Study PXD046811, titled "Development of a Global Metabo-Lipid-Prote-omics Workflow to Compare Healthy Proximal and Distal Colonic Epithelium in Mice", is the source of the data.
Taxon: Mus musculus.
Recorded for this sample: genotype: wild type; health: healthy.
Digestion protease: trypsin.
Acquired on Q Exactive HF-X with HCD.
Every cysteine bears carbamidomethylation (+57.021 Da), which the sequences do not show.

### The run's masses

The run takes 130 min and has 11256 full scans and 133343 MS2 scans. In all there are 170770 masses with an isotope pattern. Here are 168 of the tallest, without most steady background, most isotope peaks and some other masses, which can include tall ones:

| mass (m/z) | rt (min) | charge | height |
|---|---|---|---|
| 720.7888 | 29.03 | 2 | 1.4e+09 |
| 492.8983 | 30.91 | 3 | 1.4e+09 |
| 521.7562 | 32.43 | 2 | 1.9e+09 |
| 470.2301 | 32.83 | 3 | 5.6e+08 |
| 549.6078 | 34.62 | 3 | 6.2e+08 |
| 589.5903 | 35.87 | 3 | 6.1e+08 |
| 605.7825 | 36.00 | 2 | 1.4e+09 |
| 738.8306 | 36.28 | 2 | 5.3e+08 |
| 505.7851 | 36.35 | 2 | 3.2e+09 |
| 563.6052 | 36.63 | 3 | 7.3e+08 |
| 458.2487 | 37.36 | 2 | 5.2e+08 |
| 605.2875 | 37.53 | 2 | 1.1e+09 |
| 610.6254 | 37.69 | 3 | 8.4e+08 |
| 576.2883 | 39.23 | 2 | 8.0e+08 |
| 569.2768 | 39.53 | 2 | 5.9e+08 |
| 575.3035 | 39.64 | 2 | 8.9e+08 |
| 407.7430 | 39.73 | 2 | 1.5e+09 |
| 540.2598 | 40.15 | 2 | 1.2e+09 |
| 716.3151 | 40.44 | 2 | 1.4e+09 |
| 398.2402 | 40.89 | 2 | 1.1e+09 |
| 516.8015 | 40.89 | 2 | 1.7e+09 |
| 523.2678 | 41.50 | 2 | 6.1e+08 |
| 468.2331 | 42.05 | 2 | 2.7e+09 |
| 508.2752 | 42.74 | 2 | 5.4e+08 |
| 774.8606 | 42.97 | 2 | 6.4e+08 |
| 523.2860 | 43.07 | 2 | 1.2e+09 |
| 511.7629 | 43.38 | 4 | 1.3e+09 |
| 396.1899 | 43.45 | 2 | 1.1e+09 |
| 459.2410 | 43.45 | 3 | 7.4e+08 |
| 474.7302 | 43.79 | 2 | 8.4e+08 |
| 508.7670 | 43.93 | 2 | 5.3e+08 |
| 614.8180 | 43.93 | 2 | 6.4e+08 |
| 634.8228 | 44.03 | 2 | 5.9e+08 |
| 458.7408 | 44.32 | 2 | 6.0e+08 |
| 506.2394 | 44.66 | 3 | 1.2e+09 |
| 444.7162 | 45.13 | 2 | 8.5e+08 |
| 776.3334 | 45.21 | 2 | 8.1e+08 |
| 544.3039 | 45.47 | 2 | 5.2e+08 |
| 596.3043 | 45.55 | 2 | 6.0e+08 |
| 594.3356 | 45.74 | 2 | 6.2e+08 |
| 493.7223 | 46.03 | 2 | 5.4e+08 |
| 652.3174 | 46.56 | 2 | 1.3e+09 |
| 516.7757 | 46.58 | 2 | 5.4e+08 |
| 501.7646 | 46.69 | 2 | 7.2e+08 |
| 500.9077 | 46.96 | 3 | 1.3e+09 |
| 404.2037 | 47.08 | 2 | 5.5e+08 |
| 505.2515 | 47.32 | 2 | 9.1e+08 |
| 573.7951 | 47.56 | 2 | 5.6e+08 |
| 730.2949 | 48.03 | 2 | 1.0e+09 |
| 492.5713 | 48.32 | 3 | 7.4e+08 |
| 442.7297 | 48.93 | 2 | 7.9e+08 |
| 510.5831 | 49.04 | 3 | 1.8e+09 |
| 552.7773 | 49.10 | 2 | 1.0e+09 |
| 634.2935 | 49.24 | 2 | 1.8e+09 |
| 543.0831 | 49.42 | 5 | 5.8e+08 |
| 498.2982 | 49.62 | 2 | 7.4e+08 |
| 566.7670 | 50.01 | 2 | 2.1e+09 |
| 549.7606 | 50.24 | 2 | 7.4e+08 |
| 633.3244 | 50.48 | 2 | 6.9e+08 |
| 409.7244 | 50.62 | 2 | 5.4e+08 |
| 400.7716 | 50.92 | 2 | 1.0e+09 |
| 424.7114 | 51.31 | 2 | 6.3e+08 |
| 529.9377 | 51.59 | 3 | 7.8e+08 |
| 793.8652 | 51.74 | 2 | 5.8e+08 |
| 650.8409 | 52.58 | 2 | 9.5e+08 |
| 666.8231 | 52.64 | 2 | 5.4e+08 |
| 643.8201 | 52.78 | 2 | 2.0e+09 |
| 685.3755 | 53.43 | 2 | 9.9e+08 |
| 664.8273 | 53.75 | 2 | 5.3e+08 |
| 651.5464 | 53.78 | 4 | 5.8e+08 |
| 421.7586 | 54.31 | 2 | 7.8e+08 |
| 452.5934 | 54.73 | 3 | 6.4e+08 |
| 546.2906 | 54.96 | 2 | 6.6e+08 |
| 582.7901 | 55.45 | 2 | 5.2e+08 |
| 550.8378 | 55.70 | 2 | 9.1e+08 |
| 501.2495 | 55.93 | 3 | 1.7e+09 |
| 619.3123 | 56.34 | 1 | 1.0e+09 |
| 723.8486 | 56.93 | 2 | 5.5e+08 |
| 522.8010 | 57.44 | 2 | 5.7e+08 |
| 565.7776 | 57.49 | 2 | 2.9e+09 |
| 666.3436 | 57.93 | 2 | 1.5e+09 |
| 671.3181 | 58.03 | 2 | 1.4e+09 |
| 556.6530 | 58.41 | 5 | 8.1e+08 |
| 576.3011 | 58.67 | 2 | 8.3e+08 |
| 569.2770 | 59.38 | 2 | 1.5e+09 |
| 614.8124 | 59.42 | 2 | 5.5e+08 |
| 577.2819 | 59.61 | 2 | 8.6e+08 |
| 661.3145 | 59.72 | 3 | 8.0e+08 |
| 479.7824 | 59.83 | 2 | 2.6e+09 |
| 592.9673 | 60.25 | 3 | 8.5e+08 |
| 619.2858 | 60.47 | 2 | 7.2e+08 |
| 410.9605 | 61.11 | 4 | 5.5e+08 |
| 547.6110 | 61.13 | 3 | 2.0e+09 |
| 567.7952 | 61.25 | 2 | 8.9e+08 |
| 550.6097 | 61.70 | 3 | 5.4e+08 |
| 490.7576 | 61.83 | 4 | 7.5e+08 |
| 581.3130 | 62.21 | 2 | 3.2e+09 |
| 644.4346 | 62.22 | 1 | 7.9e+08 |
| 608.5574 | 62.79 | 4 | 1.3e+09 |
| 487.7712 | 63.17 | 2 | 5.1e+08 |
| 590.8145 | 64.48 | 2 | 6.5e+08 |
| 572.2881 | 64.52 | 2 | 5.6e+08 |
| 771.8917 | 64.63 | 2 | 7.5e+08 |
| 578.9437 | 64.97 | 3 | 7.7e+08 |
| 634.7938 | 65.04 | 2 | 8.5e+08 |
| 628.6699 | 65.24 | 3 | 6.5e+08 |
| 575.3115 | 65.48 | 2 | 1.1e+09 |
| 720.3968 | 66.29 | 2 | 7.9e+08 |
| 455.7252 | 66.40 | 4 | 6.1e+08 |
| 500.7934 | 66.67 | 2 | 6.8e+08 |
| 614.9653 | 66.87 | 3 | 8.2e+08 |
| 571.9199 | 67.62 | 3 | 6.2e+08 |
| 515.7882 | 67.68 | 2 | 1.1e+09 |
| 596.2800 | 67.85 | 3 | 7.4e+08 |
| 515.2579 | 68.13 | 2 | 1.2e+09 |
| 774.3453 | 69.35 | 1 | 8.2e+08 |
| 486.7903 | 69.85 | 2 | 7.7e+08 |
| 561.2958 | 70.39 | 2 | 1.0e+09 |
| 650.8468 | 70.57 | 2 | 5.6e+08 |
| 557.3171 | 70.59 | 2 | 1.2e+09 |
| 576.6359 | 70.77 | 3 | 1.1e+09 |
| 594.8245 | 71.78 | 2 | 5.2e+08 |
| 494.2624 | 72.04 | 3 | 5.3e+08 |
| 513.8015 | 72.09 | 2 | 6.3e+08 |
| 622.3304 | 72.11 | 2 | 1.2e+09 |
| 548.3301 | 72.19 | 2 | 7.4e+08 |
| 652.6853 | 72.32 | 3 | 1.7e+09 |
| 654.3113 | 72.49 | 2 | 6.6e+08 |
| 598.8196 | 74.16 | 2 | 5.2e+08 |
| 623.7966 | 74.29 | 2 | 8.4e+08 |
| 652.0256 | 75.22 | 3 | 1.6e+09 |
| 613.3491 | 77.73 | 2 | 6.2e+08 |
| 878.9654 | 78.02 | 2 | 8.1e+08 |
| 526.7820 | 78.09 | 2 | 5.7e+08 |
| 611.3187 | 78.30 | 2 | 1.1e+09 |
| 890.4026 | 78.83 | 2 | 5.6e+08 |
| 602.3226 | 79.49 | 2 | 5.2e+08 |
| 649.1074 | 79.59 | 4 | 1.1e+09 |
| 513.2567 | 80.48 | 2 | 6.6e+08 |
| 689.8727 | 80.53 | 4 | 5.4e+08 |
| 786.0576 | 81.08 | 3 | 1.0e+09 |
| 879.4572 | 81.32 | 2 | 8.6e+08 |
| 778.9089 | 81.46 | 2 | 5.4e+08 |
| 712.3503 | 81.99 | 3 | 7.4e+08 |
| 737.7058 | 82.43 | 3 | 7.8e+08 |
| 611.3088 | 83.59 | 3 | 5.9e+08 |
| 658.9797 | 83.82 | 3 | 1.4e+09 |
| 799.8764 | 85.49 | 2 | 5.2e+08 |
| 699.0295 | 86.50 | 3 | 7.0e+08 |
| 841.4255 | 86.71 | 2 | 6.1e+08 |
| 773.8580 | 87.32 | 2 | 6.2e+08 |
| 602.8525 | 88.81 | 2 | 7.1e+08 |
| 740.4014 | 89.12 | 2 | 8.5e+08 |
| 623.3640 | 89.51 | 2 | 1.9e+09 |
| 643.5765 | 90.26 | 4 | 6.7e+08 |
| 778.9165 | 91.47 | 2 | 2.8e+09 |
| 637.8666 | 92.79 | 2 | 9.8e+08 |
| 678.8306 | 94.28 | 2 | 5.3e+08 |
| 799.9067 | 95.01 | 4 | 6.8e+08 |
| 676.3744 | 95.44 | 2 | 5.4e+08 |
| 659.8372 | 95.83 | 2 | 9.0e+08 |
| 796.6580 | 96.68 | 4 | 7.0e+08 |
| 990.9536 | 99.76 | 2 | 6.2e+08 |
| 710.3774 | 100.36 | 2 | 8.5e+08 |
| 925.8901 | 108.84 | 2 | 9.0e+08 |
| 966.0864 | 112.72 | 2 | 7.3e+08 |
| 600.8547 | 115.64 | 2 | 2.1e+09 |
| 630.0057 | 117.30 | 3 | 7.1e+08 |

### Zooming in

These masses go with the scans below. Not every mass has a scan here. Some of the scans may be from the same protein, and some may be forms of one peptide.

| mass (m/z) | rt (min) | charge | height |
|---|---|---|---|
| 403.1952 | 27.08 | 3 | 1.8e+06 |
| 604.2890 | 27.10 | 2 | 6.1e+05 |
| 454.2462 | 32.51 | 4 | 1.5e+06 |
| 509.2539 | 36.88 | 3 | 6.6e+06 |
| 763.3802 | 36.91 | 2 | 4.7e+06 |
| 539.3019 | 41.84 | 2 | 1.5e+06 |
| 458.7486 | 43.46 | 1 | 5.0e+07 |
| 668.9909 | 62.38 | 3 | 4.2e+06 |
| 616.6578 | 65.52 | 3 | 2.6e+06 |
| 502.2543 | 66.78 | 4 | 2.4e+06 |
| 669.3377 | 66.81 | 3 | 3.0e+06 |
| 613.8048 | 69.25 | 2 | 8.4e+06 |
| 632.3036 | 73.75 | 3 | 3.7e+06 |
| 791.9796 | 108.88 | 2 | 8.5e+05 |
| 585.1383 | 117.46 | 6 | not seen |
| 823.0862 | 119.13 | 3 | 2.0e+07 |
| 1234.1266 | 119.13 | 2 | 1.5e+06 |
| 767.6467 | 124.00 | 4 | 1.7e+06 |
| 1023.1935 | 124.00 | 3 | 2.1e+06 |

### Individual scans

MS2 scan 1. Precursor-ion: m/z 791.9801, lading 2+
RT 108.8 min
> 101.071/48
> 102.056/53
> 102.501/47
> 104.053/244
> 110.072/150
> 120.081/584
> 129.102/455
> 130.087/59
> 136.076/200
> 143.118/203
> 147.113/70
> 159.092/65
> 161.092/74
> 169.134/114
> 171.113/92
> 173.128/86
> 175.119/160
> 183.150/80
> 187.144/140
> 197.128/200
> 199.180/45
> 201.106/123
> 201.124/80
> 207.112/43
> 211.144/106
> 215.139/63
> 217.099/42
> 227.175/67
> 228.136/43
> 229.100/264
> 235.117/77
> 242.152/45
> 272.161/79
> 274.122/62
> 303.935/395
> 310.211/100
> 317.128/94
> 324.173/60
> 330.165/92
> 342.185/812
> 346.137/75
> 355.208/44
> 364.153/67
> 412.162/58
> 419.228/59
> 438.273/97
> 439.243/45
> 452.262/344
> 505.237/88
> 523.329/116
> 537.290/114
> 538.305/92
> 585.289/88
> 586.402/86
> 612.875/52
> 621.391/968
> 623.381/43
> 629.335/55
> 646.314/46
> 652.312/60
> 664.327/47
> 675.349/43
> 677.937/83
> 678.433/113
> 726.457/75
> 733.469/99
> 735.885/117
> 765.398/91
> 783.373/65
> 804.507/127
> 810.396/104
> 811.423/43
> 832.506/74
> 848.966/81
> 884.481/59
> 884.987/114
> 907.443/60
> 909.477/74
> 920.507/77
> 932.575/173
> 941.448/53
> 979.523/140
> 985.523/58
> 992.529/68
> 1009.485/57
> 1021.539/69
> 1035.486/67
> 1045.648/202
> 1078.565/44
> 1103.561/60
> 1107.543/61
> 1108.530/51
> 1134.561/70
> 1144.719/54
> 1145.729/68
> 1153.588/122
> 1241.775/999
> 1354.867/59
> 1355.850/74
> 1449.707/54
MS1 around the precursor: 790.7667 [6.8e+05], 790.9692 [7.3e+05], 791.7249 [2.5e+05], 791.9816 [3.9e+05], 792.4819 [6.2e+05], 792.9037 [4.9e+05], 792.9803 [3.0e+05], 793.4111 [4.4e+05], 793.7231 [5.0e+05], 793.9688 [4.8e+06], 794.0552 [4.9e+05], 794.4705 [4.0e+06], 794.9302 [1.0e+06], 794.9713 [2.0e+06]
Fragment assignments: 175.119 = y1, 586.402 = y5, 733.469 = y6, 804.507 = y7, 932.575 = y8, 1045.648 = y9, 523.329 = y9²⁺, 1144.719 = y10, 1241.775 = y11, 621.391 = y11²⁺, 1354.867 = y12, 677.937 = y12²⁺, 726.457 = y13²⁺, 229.100 = b2, 342.185 = b3, 538.305 = b5, 612.875 = y11-NH3²⁺, 324.173 = b3-H2O, 201.106 = a2, 143.118 = internal GI-CO, 169.134 = internal PV-CO, 171.113 = internal GI, 183.150 = internal PI-CO, 197.128 = internal PV, 199.180 = internal IL-CO, 211.144 = internal PI, 227.175 = internal IL, 242.152 = internal IQ, 310.211 = internal IPV, 438.273 = internal PVIQ, 101.071 = immonium Q, 104.053 = immonium M, 120.081 = immonium F, 678.433 = y12²⁺ isotope, 1145.729 = y10 isotope
Proposed sequence: MPIPVIQAFGILKR
Match probability: 0.99
Protein: Fumarate hydratase, mitochondrial (Fh, P97807)

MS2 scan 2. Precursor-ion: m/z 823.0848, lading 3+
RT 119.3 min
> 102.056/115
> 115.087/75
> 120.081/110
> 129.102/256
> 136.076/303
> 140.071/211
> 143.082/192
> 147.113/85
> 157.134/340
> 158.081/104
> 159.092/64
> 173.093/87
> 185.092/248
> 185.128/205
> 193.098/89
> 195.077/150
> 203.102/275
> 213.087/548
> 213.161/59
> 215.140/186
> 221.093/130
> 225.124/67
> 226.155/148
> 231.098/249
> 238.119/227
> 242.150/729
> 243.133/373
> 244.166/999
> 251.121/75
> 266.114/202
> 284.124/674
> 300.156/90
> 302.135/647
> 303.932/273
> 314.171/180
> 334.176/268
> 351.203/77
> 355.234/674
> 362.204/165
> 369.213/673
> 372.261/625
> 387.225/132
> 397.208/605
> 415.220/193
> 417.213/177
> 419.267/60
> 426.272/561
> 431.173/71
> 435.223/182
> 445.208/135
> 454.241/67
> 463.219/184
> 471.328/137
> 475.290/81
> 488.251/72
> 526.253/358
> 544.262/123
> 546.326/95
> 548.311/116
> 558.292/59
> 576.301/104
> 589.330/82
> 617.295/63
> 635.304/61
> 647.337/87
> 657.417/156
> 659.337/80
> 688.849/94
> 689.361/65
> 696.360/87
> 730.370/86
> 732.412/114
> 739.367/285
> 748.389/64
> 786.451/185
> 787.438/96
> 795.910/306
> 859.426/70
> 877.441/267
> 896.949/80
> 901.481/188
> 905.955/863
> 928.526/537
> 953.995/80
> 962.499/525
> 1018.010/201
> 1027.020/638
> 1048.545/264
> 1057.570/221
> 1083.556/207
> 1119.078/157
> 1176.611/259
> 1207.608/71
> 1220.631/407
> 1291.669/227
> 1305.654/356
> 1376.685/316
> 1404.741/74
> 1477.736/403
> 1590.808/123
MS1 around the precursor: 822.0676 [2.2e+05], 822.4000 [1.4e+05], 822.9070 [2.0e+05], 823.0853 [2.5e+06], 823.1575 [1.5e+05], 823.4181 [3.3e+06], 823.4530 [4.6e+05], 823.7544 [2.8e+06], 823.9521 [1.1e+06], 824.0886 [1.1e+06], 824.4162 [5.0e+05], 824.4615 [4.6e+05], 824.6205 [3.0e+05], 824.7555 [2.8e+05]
Fragment assignments: 147.113 = y1, 244.166 = y2, 372.261 = y3, 471.328 = y4, 657.417 = y5, 786.451 = y6, 901.481 = y7, 1048.545 = y8, 1176.611 = y9, 1305.654 = y10, 1376.685 = y11, 688.849 = y11²⁺, 1477.736 = y12, 739.367 = y12²⁺, 1590.808 = y13, 795.910 = y13²⁺, 905.955 = y15²⁺, 962.499 = y16²⁺, 1027.020 = y17²⁺, 1083.556 = y18²⁺, 1119.078 = y19²⁺, 231.098 = b2, 302.135 = b3, 415.220 = b4, 544.262 = b5, 877.441 = b8, 129.102 = y1-H2O, 226.155 = y2-H2O, 355.234 = y3-NH3, 730.370 = y12-H2O²⁺, 896.949 = y15-H2O²⁺, 953.995 = y16-NH3²⁺, 1018.010 = y17-H2O²⁺, 213.087 = b2-H2O, 284.124 = b3-H2O, 397.208 = b4-H2O, 526.253 = b5-H2O, 696.360 = b7-H2O, 859.426 = b8-H2O, 102.056 = a1, 203.102 = a2, 387.225 = a4, 157.134 = internal AI-CO, 173.093 = internal TA, 185.128 = internal AI, 193.098 = internal GY-CO, 215.140 = internal LT, 221.093 = internal GY, 225.124 = internal IE-H2O, 243.133 = internal IE, 300.156 = internal ELG, 314.171 = internal AIE, 334.176 = internal LGY, 435.223 = internal GYLT, 463.219 = internal ELGY, 120.081 = immonium F, 136.076 = immonium Y, 159.092 = immonium W
Proposed sequence: ETAIELGYLTAEQFDEWVKPK
Match probability: 0.99
Protein: Fumarate hydratase, mitochondrial (Fh, P97807)

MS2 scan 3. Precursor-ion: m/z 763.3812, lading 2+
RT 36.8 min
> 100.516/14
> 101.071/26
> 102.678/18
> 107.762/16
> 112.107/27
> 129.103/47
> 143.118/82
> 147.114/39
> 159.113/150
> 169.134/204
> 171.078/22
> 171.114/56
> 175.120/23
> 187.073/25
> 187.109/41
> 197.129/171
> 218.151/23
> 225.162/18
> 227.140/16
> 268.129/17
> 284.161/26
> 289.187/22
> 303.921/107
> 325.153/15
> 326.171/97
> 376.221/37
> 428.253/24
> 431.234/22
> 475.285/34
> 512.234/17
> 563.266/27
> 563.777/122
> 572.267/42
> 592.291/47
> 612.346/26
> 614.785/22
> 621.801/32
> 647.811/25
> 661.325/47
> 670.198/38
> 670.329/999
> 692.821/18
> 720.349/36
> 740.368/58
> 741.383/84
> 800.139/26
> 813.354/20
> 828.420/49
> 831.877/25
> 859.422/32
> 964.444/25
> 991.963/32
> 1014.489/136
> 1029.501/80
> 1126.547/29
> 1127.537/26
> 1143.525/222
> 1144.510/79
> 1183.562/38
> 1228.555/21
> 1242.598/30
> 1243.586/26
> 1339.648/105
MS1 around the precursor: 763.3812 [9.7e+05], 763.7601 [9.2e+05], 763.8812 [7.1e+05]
Fragment assignments: 147.114 = y1, 218.151 = y2, 289.187 = y3, 376.221 = y4, 475.285 = y5, 612.346 = y6, 741.383 = y7, 828.420 = y8, 1014.489 = y10, 1143.525 = y11, 572.267 = y11²⁺, 1242.598 = y12, 621.801 = y12²⁺, 1339.648 = y13, 670.329 = y13²⁺, 187.109 = b2, 284.161 = b3, 129.103 = y1-H2O, 563.266 = y11-H2O²⁺, 661.325 = y13-H2O²⁺, 159.113 = a2, 169.134 = internal VP-CO, 187.073 = internal EG, 197.129 = internal VP, 326.171 = internal PVE, 512.234 = internal PVEGE
Proposed sequence: SVPVEGESEHVSAAK
Match probability: 0.99
Protein: General vesicular transport factor p115 (Uso1, Q9Z1Z0)

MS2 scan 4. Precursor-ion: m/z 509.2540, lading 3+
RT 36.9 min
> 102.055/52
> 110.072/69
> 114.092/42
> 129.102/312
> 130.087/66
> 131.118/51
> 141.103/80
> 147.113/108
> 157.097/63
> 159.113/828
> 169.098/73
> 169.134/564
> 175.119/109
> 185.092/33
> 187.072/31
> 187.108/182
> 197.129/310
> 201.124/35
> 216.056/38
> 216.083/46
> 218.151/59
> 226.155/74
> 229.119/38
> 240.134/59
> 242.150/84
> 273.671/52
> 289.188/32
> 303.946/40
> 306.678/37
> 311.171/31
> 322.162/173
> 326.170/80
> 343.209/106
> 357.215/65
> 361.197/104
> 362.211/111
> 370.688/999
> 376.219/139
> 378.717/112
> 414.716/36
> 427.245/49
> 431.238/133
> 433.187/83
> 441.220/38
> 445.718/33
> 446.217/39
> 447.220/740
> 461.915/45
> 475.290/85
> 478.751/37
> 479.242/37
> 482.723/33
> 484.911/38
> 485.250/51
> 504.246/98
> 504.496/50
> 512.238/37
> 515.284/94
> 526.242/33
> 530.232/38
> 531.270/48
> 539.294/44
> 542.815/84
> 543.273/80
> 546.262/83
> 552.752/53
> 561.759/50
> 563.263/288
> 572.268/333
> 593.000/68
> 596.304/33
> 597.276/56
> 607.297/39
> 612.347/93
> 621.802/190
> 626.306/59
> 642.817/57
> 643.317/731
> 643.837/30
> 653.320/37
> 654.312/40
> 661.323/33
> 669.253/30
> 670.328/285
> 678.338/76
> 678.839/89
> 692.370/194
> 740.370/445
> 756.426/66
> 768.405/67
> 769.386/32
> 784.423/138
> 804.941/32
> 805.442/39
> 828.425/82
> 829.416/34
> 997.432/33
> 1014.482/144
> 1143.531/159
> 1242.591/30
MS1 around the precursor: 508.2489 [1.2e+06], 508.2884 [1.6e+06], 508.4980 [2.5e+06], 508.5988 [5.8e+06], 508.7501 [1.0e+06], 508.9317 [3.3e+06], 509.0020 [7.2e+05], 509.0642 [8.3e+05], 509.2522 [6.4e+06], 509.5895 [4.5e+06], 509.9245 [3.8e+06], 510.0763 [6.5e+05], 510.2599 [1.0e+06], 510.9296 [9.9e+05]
The same neutral mass as scan 3, in a different charge state and at about the same time. The peaks in common include scan 3's y6, y8, y10, y11, y11²⁺, y12, y12²⁺ and y13²⁺.
Fragment assignments: 147.113 = y1, 218.151 = y2, 289.188 = y3, 376.219 = y4, 475.290 = y5, 612.347 = y6, 306.678 = y6²⁺, 828.425 = y8, 414.716 = y8²⁺, 479.242 = y9²⁺, 1014.482 = y10, 1143.531 = y11, 572.268 = y11²⁺, 1242.591 = y12, 621.802 = y12²⁺, 670.328 = y13²⁺, 447.220 = y13³⁺, 187.108 = b2, 526.242 = b10²⁺, 129.102 = y1-H2O, 130.087 = y1-NH3, 201.124 = y2-NH3, 563.263 = y11-H2O²⁺, 661.323 = y13-H2O²⁺, 169.098 = b2-H2O, 159.113 = a2, 326.170 = internal PVE, 512.238 = internal PVEGE, 102.055 = immonium E, 110.072 = immonium H
Proposed sequence: SVPVEGESEHVSAAK
Match probability: 0.99
Protein: General vesicular transport factor p115 (Uso1, Q9Z1Z0)

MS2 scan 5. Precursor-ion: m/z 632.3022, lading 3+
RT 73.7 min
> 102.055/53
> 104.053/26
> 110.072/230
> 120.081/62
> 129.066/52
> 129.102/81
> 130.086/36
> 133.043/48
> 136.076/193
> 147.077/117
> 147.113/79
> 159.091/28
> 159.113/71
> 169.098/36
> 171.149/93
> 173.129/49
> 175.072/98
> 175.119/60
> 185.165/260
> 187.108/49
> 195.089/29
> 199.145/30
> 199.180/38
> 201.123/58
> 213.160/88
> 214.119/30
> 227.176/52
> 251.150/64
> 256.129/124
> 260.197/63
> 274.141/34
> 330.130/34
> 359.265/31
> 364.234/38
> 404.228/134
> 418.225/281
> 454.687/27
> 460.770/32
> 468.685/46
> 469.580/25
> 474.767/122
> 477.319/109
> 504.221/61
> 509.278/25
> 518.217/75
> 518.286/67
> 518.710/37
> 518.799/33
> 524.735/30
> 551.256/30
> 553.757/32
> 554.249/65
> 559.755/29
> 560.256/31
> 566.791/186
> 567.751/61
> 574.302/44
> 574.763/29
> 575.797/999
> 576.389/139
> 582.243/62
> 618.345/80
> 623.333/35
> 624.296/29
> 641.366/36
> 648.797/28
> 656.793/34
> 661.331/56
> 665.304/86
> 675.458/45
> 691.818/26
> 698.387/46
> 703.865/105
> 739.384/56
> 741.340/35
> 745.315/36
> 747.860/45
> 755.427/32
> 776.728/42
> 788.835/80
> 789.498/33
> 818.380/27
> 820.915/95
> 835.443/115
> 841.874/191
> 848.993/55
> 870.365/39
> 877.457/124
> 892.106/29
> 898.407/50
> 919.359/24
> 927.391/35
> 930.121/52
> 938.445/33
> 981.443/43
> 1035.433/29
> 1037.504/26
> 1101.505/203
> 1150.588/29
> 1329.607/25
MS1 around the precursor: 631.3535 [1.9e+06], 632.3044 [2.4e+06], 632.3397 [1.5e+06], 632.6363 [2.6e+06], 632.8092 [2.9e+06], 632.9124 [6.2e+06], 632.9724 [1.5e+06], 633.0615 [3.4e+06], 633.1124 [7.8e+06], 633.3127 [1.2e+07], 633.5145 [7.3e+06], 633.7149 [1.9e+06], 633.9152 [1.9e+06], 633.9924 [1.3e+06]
Fragment assignments: 175.119 = y1, 1101.505 = y8, 551.256 = y8²⁺, 741.340 = y11²⁺, 841.874 = y13²⁺, 213.160 = b2, 185.165 = a2, 102.055 = immonium E, 110.072 = immonium H, 133.043 = immonium C(cam), 136.076 = immonium Y, 159.091 = immonium W
Proposed sequence: VLSNWGHPEYTCLYR
Match probability: 0.90
Protein: SUN domain-containing protein 1 (Sun1, Q9D666)

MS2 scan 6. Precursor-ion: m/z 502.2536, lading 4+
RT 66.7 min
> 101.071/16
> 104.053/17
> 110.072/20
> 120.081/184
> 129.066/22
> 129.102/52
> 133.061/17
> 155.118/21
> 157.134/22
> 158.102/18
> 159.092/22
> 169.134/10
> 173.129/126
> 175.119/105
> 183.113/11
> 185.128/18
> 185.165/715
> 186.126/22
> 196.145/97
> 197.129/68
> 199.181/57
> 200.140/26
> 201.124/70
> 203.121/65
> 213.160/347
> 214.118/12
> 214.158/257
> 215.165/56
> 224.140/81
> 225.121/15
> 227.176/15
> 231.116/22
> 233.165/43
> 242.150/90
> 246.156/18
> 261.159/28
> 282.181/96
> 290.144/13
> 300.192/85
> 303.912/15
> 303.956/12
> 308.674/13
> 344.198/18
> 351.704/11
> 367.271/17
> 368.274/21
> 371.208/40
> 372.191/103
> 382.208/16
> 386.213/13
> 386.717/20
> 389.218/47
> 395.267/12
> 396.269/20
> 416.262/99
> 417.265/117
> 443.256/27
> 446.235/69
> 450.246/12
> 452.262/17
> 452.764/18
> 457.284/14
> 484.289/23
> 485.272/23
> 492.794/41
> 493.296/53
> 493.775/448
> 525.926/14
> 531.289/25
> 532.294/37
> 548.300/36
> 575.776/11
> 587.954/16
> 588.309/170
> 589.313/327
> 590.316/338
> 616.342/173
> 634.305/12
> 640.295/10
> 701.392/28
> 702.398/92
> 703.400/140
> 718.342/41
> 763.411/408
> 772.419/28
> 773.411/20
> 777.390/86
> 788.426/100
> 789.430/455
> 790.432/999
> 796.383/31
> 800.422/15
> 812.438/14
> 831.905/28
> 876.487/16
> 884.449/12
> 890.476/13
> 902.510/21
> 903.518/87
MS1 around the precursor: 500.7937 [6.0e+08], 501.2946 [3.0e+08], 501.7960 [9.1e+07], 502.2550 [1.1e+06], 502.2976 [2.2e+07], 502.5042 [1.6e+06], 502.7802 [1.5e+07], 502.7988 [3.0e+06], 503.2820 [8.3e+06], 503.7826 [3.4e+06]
Fragment assignments: 175.119 = y1, 246.156 = y2, 634.305 = y5, 884.449 = y7, 575.776 = y9²⁺, 640.295 = y10²⁺, 718.342 = y12²⁺, 796.383 = y14²⁺, 831.905 = y15²⁺, 231.116 = b2, 344.198 = b3, 203.121 = a2, 104.053 = immonium M, 110.072 = immonium H
Proposed sequence: MVLAGVGVEHEHLVECAR
Match probability: 0.90
Protein: Mitochondrial-processing peptidase subunit alpha (Pmpca, Q9DC61)
Apparently also in the isolation window: VLSIGDGIAR, charge 2, m/z 500.79; its peaks: 213.160 = b2, 300.192 = b3, 416.262 = y4, 531.289 = y5, 588.309 = y6, 701.392 = y7, 788.426 = y8

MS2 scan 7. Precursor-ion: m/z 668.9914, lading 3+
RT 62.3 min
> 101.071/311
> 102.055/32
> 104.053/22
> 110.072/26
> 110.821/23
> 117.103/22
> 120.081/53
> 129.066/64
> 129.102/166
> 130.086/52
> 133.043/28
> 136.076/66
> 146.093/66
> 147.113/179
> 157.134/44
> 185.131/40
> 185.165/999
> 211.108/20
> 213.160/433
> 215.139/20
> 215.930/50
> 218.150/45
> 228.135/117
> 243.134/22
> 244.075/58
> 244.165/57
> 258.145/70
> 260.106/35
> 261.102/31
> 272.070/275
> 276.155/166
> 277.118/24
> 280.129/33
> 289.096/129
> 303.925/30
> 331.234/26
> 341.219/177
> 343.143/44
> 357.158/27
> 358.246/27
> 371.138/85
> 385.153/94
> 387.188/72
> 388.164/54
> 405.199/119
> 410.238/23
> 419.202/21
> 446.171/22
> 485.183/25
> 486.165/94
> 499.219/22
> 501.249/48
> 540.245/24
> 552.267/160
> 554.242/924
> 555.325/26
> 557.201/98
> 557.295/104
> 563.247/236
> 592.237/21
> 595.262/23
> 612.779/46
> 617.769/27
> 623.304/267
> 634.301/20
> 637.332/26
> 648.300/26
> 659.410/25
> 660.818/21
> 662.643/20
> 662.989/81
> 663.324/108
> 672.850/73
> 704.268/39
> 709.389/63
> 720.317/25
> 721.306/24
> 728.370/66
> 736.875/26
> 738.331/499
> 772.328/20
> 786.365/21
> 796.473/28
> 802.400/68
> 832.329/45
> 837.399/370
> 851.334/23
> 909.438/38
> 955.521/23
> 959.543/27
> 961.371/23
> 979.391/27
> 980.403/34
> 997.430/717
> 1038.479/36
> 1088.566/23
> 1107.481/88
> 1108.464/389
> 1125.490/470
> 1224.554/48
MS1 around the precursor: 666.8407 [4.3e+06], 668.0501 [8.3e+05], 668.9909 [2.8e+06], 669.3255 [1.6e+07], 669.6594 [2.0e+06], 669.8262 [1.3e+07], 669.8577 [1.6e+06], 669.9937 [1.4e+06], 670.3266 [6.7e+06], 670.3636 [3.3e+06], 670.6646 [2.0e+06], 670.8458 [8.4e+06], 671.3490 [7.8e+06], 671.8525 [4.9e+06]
Fragment assignments: 147.113 = y1, 218.150 = y2, 331.234 = y3, 659.410 = y6, 796.473 = y7, 1088.566 = y9, 637.332 = y11²⁺, 672.850 = y12²⁺, 736.875 = y13²⁺, 802.400 = y14²⁺, 289.096 = b2, 129.102 = y1-H2O, 130.086 = y1-NH3, 728.370 = y13-NH3²⁺, 272.070 = b2-NH3, 385.153 = b3-NH3, 772.328 = b13-H2O²⁺, 101.071 = a1, 261.102 = a2, 662.989 = prec-H2O³⁺, 663.324 = prec-NH3³⁺, 102.055 = immonium E, 104.053 = immonium M, 110.072 = immonium H, 133.043 = immonium C(cam), 136.076 = immonium Y
Proposed sequence: QCIMQANAEYHQSILAK
Match probability: 0.99
Protein: Programmed cell death 6-interacting protein (Pdcd6ip, Q9WU78)
Apparently also in the isolation window: LVQCVDAFEEK, charge 2, m/z 669.33; its peaks: 213.160 = b2, 276.155 = y2, 341.219 = b3, 405.199 = y3, 501.249 = b4, 552.267 = y4, 623.304 = y5, 738.331 = y6, 837.399 = y7, 997.430 = y8, 1125.490 = y9, 1224.554 = y10

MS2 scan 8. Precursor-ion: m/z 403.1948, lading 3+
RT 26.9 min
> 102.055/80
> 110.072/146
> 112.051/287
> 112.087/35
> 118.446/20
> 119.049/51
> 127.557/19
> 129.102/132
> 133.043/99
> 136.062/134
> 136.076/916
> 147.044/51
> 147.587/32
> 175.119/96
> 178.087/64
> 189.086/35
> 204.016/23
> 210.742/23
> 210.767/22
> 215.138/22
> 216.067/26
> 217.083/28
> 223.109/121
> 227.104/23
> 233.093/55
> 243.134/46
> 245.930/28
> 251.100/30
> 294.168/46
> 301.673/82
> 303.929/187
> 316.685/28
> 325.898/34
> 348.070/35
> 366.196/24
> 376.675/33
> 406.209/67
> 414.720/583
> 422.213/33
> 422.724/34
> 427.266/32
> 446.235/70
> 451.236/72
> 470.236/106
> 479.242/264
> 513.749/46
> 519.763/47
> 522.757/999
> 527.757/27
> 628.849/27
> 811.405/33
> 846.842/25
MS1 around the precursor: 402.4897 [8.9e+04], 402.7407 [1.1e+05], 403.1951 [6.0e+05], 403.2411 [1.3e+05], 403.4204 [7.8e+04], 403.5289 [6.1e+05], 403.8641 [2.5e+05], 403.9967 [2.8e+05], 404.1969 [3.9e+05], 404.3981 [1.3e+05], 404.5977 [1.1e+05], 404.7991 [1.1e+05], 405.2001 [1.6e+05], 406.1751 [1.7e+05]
Fragment assignments: 175.119 = y1, 446.235 = y4, 301.673 = y5²⁺, 366.196 = y6²⁺, 414.720 = y7²⁺, 479.242 = y8²⁺, 522.757 = y9²⁺, 251.100 = b2, 811.405 = y7-NH3, 406.209 = y7-NH3²⁺, 470.236 = y8-H2O²⁺, 513.749 = y9-H2O²⁺, 233.093 = b2-H2O, 223.109 = a2, 189.086 = internal SE-CO, 217.083 = internal SE, 227.104 = internal EP, 102.055 = immonium E, 112.087 = immonium R-NH3, 136.076 = immonium Y
Proposed sequence: YSEPERPSSR
Match probability: 0.99
Protein: Protein transport protein Sec16A (Sec16a, E9QAT4)

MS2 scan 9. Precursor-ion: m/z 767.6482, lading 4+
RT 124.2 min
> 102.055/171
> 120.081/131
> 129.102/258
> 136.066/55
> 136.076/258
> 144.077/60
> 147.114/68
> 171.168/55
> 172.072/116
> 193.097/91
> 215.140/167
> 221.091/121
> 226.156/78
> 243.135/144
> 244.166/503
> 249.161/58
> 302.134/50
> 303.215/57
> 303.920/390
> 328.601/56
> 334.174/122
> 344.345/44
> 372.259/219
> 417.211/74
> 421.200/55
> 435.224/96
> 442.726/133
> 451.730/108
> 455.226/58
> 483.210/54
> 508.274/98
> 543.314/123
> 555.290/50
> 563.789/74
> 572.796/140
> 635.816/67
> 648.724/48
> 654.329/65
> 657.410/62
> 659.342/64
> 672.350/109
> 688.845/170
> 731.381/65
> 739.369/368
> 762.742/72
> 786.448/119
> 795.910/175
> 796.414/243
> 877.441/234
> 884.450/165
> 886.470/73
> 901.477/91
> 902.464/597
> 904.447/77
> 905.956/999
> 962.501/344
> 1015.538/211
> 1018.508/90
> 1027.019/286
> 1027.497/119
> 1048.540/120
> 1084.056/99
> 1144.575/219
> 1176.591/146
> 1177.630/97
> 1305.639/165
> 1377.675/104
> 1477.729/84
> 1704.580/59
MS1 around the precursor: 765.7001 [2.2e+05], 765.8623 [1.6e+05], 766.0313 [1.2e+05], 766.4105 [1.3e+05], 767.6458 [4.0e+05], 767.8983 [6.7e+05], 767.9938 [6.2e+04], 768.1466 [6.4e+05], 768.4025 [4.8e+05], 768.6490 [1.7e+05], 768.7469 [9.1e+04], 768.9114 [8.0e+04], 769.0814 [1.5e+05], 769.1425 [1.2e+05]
Compared with scan 2, the neutral mass is about 600.33 Da heavier. Shared peaks include that scan's y7, y8, y9, y10, y11²⁺, y15²⁺, y16²⁺ and y17²⁺. Moved by the same mass: scan 2's b3 to 902.464 (b9 here), b4 to 1015.538 (b10 here), b5 to 1144.575 (b11 here).
Fragment assignments: 147.114 = y1, 244.166 = y2, 372.259 = y3, 657.410 = y5, 786.448 = y6, 901.477 = y7, 1048.540 = y8, 1176.591 = y9, 1305.639 = y10, 688.845 = y11²⁺, 877.441 = y14²⁺, 905.956 = y15²⁺, 962.501 = y16²⁺, 1027.019 = y17²⁺, 172.072 = b2, 902.464 = b9, 451.730 = b9²⁺, 1015.538 = b10, 508.274 = b10²⁺, 1144.575 = b11, 572.796 = b11²⁺, 1477.729 = b14, 739.369 = b14²⁺, 795.910 = b15²⁺, 1084.056 = b20²⁺, 129.102 = y1-H2O, 226.156 = y2-H2O, 1018.508 = y17-NH3²⁺, 455.226 = b5-H2O, 884.450 = b9-H2O, 442.726 = b9-H2O²⁺, 563.789 = b11-H2O²⁺, 144.077 = a2, 193.097 = internal GY-CO, 215.140 = internal TL, 221.091 = internal GY, 243.135 = internal IE, 302.134 = internal ETA, 334.174 = internal LGY, 435.224 = internal GYLT, 102.055 = immonium E, 120.081 = immonium F, 136.076 = immonium Y, 796.414 = b15²⁺ isotope
Proposed sequence: NGSTLKETAIELGYLTAEQFDEWVKPK
Match probability: 0.99
Protein: Fumarate hydratase, mitochondrial (Fh, P97807)

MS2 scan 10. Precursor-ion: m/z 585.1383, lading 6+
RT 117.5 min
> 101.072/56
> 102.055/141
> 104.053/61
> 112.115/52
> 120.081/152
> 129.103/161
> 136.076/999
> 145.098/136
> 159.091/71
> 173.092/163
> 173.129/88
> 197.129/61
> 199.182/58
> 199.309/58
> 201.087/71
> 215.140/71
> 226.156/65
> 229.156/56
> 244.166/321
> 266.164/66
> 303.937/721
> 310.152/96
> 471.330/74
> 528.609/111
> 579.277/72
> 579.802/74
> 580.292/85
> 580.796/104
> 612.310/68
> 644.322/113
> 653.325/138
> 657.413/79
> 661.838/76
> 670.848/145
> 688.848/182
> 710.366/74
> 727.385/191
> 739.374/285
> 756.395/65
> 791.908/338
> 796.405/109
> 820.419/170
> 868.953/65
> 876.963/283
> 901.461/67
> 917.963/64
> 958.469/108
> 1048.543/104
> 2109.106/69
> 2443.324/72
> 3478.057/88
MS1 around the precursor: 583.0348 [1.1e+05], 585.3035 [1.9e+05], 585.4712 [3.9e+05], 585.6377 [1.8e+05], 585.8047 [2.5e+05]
Relative to scan 9, the neutral mass is about 438.22 Da heavier. The peaks in common include that scan's y2, y5, y8 and y11²⁺. Shifted by that mass, divided by the ion's charge: that scan's b9²⁺ to 670.848 (b13²⁺ here), b10²⁺ to 727.385 (b14²⁺ here), b11²⁺ to 791.908 (b15²⁺ here).
Fragment assignments: 244.166 = y2, 471.330 = y4, 657.413 = y5, 1048.543 = y8, 653.325 = y10²⁺, 688.848 = y11²⁺, 739.374 = y12²⁺, 173.092 = b2, 310.152 = b3, 670.848 = b13²⁺, 727.385 = b14²⁺, 791.908 = b15²⁺, 876.963 = b17²⁺, 129.103 = y1-H2O, 226.156 = y2-H2O, 579.802 = y9-H2O²⁺, 580.292 = y9-NH3²⁺, 644.322 = y10-H2O²⁺, 661.838 = b13-H2O²⁺, 145.098 = a2, 197.129 = internal TL-H2O, 201.087 = internal AE, 215.140 = internal TL, 266.164 = internal HK, 101.072 = immonium Q, 102.055 = immonium E, 120.081 = immonium F, 136.076 = immonium Y, 159.091 = immonium W, 580.796 = y9-NH3²⁺ isotope
Proposed sequence: TAHKN(deam)GSTLKETAIELGYLTAEQFDEWVKPK
Match probability: 0.75
Protein: Fumarate hydratase, mitochondrial (Fh, P97807), if the peptide is right

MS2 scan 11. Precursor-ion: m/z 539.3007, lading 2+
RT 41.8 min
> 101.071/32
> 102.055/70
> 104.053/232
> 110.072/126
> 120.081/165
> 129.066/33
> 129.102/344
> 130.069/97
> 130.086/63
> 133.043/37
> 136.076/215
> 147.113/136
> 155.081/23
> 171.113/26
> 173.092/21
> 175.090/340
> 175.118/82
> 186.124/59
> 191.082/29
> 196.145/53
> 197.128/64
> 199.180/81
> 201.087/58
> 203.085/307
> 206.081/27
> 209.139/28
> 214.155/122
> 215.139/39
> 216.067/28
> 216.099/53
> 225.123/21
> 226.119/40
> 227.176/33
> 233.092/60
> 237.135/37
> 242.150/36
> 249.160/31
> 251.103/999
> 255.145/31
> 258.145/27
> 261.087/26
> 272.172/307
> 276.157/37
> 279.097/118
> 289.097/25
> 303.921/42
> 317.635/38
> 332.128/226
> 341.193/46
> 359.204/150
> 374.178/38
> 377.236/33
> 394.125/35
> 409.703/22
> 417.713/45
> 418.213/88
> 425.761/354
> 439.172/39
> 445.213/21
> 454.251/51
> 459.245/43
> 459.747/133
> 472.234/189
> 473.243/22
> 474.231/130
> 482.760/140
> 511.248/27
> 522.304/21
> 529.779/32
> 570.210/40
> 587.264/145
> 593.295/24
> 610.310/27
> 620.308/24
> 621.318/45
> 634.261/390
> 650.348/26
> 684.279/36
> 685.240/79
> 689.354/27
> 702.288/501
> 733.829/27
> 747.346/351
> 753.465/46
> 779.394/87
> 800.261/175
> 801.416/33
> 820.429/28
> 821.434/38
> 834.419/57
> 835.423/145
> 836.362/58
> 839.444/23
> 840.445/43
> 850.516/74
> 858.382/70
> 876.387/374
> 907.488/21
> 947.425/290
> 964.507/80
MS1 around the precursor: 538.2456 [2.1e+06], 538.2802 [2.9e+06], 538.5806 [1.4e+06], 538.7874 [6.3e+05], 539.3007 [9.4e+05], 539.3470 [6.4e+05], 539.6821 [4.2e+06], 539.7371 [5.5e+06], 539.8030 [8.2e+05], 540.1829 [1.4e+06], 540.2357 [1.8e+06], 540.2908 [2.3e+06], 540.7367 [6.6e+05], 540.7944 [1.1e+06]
Fragment assignments: 147.113 = y1, 276.157 = y2, 650.348 = y5, 779.394 = y6, 907.488 = y7, 454.251 = y7²⁺, 964.507 = y8, 482.760 = y8²⁺, 171.113 = b2, 689.354 = b6, 129.102 = y1-H2O, 130.086 = y1-NH3, 258.145 = y2-H2O, 102.055 = immonium E, 120.081 = immonium F
Proposed sequence: IGKENFIEK
Match probability: 0.90
Protein: General vesicular transport factor p115 (Uso1, Q9Z1Z0)
Apparently also in the isolation window: MAELCDSPR, charge 2, m/z 539.74; its peaks: 175.118 = y1, 203.085 = b2, 272.172 = y2, 332.128 = b3, 359.204 = y3, 445.213 = b4, 474.231 = y4, 634.261 = y5, 747.346 = y6, 876.387 = y7, 947.425 = y8

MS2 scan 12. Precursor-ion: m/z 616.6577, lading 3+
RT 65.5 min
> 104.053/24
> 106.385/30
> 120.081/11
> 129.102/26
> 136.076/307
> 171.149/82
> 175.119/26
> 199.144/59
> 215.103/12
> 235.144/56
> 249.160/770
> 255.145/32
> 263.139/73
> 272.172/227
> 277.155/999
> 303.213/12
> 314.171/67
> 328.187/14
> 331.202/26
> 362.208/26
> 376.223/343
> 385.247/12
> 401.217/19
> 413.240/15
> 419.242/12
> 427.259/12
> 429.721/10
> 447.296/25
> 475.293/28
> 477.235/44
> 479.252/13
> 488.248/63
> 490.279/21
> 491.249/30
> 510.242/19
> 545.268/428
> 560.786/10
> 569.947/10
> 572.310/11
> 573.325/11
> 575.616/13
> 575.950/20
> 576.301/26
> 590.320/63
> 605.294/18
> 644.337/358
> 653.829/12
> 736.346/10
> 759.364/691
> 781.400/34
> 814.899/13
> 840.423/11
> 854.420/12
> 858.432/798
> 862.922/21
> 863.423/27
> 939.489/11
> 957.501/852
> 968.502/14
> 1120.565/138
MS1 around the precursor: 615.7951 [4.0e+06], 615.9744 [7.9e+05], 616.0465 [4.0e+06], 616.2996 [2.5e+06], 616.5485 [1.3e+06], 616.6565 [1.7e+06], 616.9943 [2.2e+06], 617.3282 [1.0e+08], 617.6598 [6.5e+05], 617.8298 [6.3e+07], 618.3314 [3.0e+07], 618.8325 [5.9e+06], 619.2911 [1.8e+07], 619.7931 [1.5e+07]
Fragment assignments: 175.119 = y1, 272.172 = y2, 419.242 = y3, 490.279 = y4, 781.400 = y6, 968.502 = b11, 255.145 = y2-NH3, 120.081 = immonium F, 136.076 = immonium Y
Proposed sequence: LGHPPPPGASGVYQAFPR
Match probability: 0.90
Protein: Protein transport protein Sec16A (Sec16a, E9QAT4)
Apparently also in the isolation window: IYVVDVGSEPR, charge 2, m/z 617.33; its peaks: 277.155 = b2, 376.223 = b3, 401.217 = y3, 475.293 = b4, 488.248 = y4, 545.268 = y5, 590.320 = b5, 644.337 = y6, 759.364 = y7, 858.432 = y8, 957.501 = y9, 1120.565 = y10

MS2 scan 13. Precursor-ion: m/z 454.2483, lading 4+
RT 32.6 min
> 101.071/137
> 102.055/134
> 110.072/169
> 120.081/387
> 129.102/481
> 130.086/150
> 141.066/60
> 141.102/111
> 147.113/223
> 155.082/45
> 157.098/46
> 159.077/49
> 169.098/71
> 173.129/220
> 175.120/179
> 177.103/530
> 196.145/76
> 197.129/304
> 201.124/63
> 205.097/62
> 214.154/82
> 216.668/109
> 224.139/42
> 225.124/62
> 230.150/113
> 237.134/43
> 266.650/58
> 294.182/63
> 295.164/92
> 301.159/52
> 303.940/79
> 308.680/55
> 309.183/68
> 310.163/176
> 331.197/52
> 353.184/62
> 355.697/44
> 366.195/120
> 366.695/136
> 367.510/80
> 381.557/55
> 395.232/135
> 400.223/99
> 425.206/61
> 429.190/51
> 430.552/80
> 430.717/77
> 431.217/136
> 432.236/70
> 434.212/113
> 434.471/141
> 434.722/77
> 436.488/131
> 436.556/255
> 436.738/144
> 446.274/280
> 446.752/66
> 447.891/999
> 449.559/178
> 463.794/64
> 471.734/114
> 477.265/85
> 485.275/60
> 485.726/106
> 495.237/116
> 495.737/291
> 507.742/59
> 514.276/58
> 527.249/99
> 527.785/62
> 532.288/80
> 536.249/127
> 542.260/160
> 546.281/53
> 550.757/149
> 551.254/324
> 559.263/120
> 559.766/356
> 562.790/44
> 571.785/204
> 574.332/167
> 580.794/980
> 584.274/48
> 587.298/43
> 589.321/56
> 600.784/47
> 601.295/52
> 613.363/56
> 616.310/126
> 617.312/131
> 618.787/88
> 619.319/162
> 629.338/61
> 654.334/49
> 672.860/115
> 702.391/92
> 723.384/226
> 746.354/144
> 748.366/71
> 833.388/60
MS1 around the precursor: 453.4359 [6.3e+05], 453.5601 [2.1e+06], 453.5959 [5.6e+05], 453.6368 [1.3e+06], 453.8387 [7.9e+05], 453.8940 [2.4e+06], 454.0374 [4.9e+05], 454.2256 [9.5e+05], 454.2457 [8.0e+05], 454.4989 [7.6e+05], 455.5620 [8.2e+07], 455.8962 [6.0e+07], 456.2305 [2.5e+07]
Fragment assignments: 147.113 = y1, 613.363 = y6, 463.794 = y9²⁺, 381.557 = y11³⁺, 629.338 = y12²⁺, 672.860 = y13²⁺, 723.384 = y14²⁺, 436.488 = y17⁴⁺, 169.098 = b2, 129.102 = y1-H2O, 130.086 = y1-NH3, 141.102 = a2, 101.071 = immonium Q, 102.055 = immonium E, 436.738 = y17⁴⁺ isotope
Proposed sequence: APSLTSDSEGKKPAQAVK
Match probability: 0.90
Protein: Protein transport protein Sec16A (Sec16a, E9QAT4)

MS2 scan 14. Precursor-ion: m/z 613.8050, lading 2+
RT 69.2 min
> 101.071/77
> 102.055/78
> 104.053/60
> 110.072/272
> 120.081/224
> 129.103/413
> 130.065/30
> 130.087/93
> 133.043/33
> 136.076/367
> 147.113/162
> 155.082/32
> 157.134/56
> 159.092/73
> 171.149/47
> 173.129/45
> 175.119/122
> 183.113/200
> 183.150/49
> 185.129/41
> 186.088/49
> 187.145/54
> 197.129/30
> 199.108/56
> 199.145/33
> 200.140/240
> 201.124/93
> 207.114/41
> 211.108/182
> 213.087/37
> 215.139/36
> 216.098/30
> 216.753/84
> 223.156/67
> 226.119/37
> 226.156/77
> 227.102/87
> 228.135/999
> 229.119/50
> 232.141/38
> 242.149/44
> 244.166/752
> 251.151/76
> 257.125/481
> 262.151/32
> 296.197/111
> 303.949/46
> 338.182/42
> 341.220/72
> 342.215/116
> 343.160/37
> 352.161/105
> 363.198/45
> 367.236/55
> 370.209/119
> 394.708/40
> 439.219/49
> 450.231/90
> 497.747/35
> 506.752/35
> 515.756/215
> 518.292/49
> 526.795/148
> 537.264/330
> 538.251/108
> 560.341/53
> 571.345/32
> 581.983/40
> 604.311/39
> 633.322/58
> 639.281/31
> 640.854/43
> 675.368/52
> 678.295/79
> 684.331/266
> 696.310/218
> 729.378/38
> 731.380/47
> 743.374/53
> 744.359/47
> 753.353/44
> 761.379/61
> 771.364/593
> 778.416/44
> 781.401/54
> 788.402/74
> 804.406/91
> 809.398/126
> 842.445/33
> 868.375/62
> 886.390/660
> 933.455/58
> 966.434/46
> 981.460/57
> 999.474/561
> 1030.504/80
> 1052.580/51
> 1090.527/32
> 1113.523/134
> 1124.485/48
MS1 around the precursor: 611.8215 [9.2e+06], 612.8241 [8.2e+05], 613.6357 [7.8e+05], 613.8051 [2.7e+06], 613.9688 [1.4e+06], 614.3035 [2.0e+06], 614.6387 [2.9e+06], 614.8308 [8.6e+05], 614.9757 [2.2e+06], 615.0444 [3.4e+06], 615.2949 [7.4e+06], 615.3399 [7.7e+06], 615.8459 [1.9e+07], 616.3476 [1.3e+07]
Fragment assignments: 175.119 = y1, 262.151 = y2, 363.198 = y3, 450.231 = y4, 537.264 = y5, 684.331 = y6, 771.364 = y7, 886.390 = y8, 999.474 = y9, 1113.523 = y10, 228.135 = b2, 341.220 = b3, 753.353 = y7-H2O, 868.375 = y8-H2O, 981.460 = y9-H2O, 211.108 = b2-NH3, 439.219 = b4-NH3, 200.140 = a2, 343.160 = internal NLD, 120.081 = immonium F
Proposed sequence: LNLDSFSSTSR
Match probability: 0.99
Protein: Protein transport protein Sec16A (Sec16a, E9QAT4)

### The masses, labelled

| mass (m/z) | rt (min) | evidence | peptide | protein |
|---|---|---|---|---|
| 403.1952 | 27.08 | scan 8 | YSEPERPSSR | Sec16a |
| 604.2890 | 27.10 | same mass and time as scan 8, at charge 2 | YSEPERPSSR | Sec16a |
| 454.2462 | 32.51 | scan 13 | APSLTSDSEGKKPAQAVK | Sec16a |
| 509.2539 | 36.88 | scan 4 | SVPVEGESEHVSAAK | Uso1 |
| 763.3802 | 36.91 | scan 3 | SVPVEGESEHVSAAK | Uso1 |
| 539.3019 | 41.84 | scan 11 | IGKENFIEK | Uso1 |
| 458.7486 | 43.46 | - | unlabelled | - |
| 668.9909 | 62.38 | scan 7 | QCIMQANAEYHQSILAK | Pdcd6ip |
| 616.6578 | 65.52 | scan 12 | LGHPPPPGASGVYQAFPR | Sec16a |
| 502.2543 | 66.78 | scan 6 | MVLAGVGVEHEHLVECAR | Pmpca |
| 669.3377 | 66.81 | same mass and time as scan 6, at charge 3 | MVLAGVGVEHEHLVECAR | Pmpca |
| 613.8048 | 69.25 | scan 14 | LNLDSFSSTSR | Sec16a |
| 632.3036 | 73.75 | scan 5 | VLSNWGHPEYTCLYR | Sun1 |
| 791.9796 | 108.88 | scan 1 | MPIPVIQAFGILKR | Fh |
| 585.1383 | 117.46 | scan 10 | TAHKN(deam)GSTLKETAIELGYLTAEQFDEWVKPK (uncertain) | Fh, if the peptide is right |
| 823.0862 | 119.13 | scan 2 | ETAIELGYLTAEQFDEWVKPK | Fh |
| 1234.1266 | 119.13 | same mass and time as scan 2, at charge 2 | ETAIELGYLTAEQFDEWVKPK | Fh |
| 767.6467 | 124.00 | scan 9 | NGSTLKETAIELGYLTAEQFDEWVKPK | Fh |
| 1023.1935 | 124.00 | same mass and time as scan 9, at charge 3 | NGSTLKETAIELGYLTAEQFDEWVKPK | Fh |

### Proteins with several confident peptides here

- Scans 1, 2 and 9: 3 peptides of Fumarate hydratase, mitochondrial (Fh, P97807). These scans cover residues 85-98 and 475-501 of its 507 residues. Scan 10 may belong here too.
- Scans 3, 4 and 11: 2 peptides of General vesicular transport factor p115 (Uso1, Q9Z1Z0). These scans cover residues 572-580 and 828-842 of its 959 residues.
- Scans 8, 12, 13 and 14: 4 peptides of Protein transport protein Sec16A (Sec16a, E9QAT4). These scans cover residues 390-418, 1231-1240 and 2099-2116 of its 2357 residues.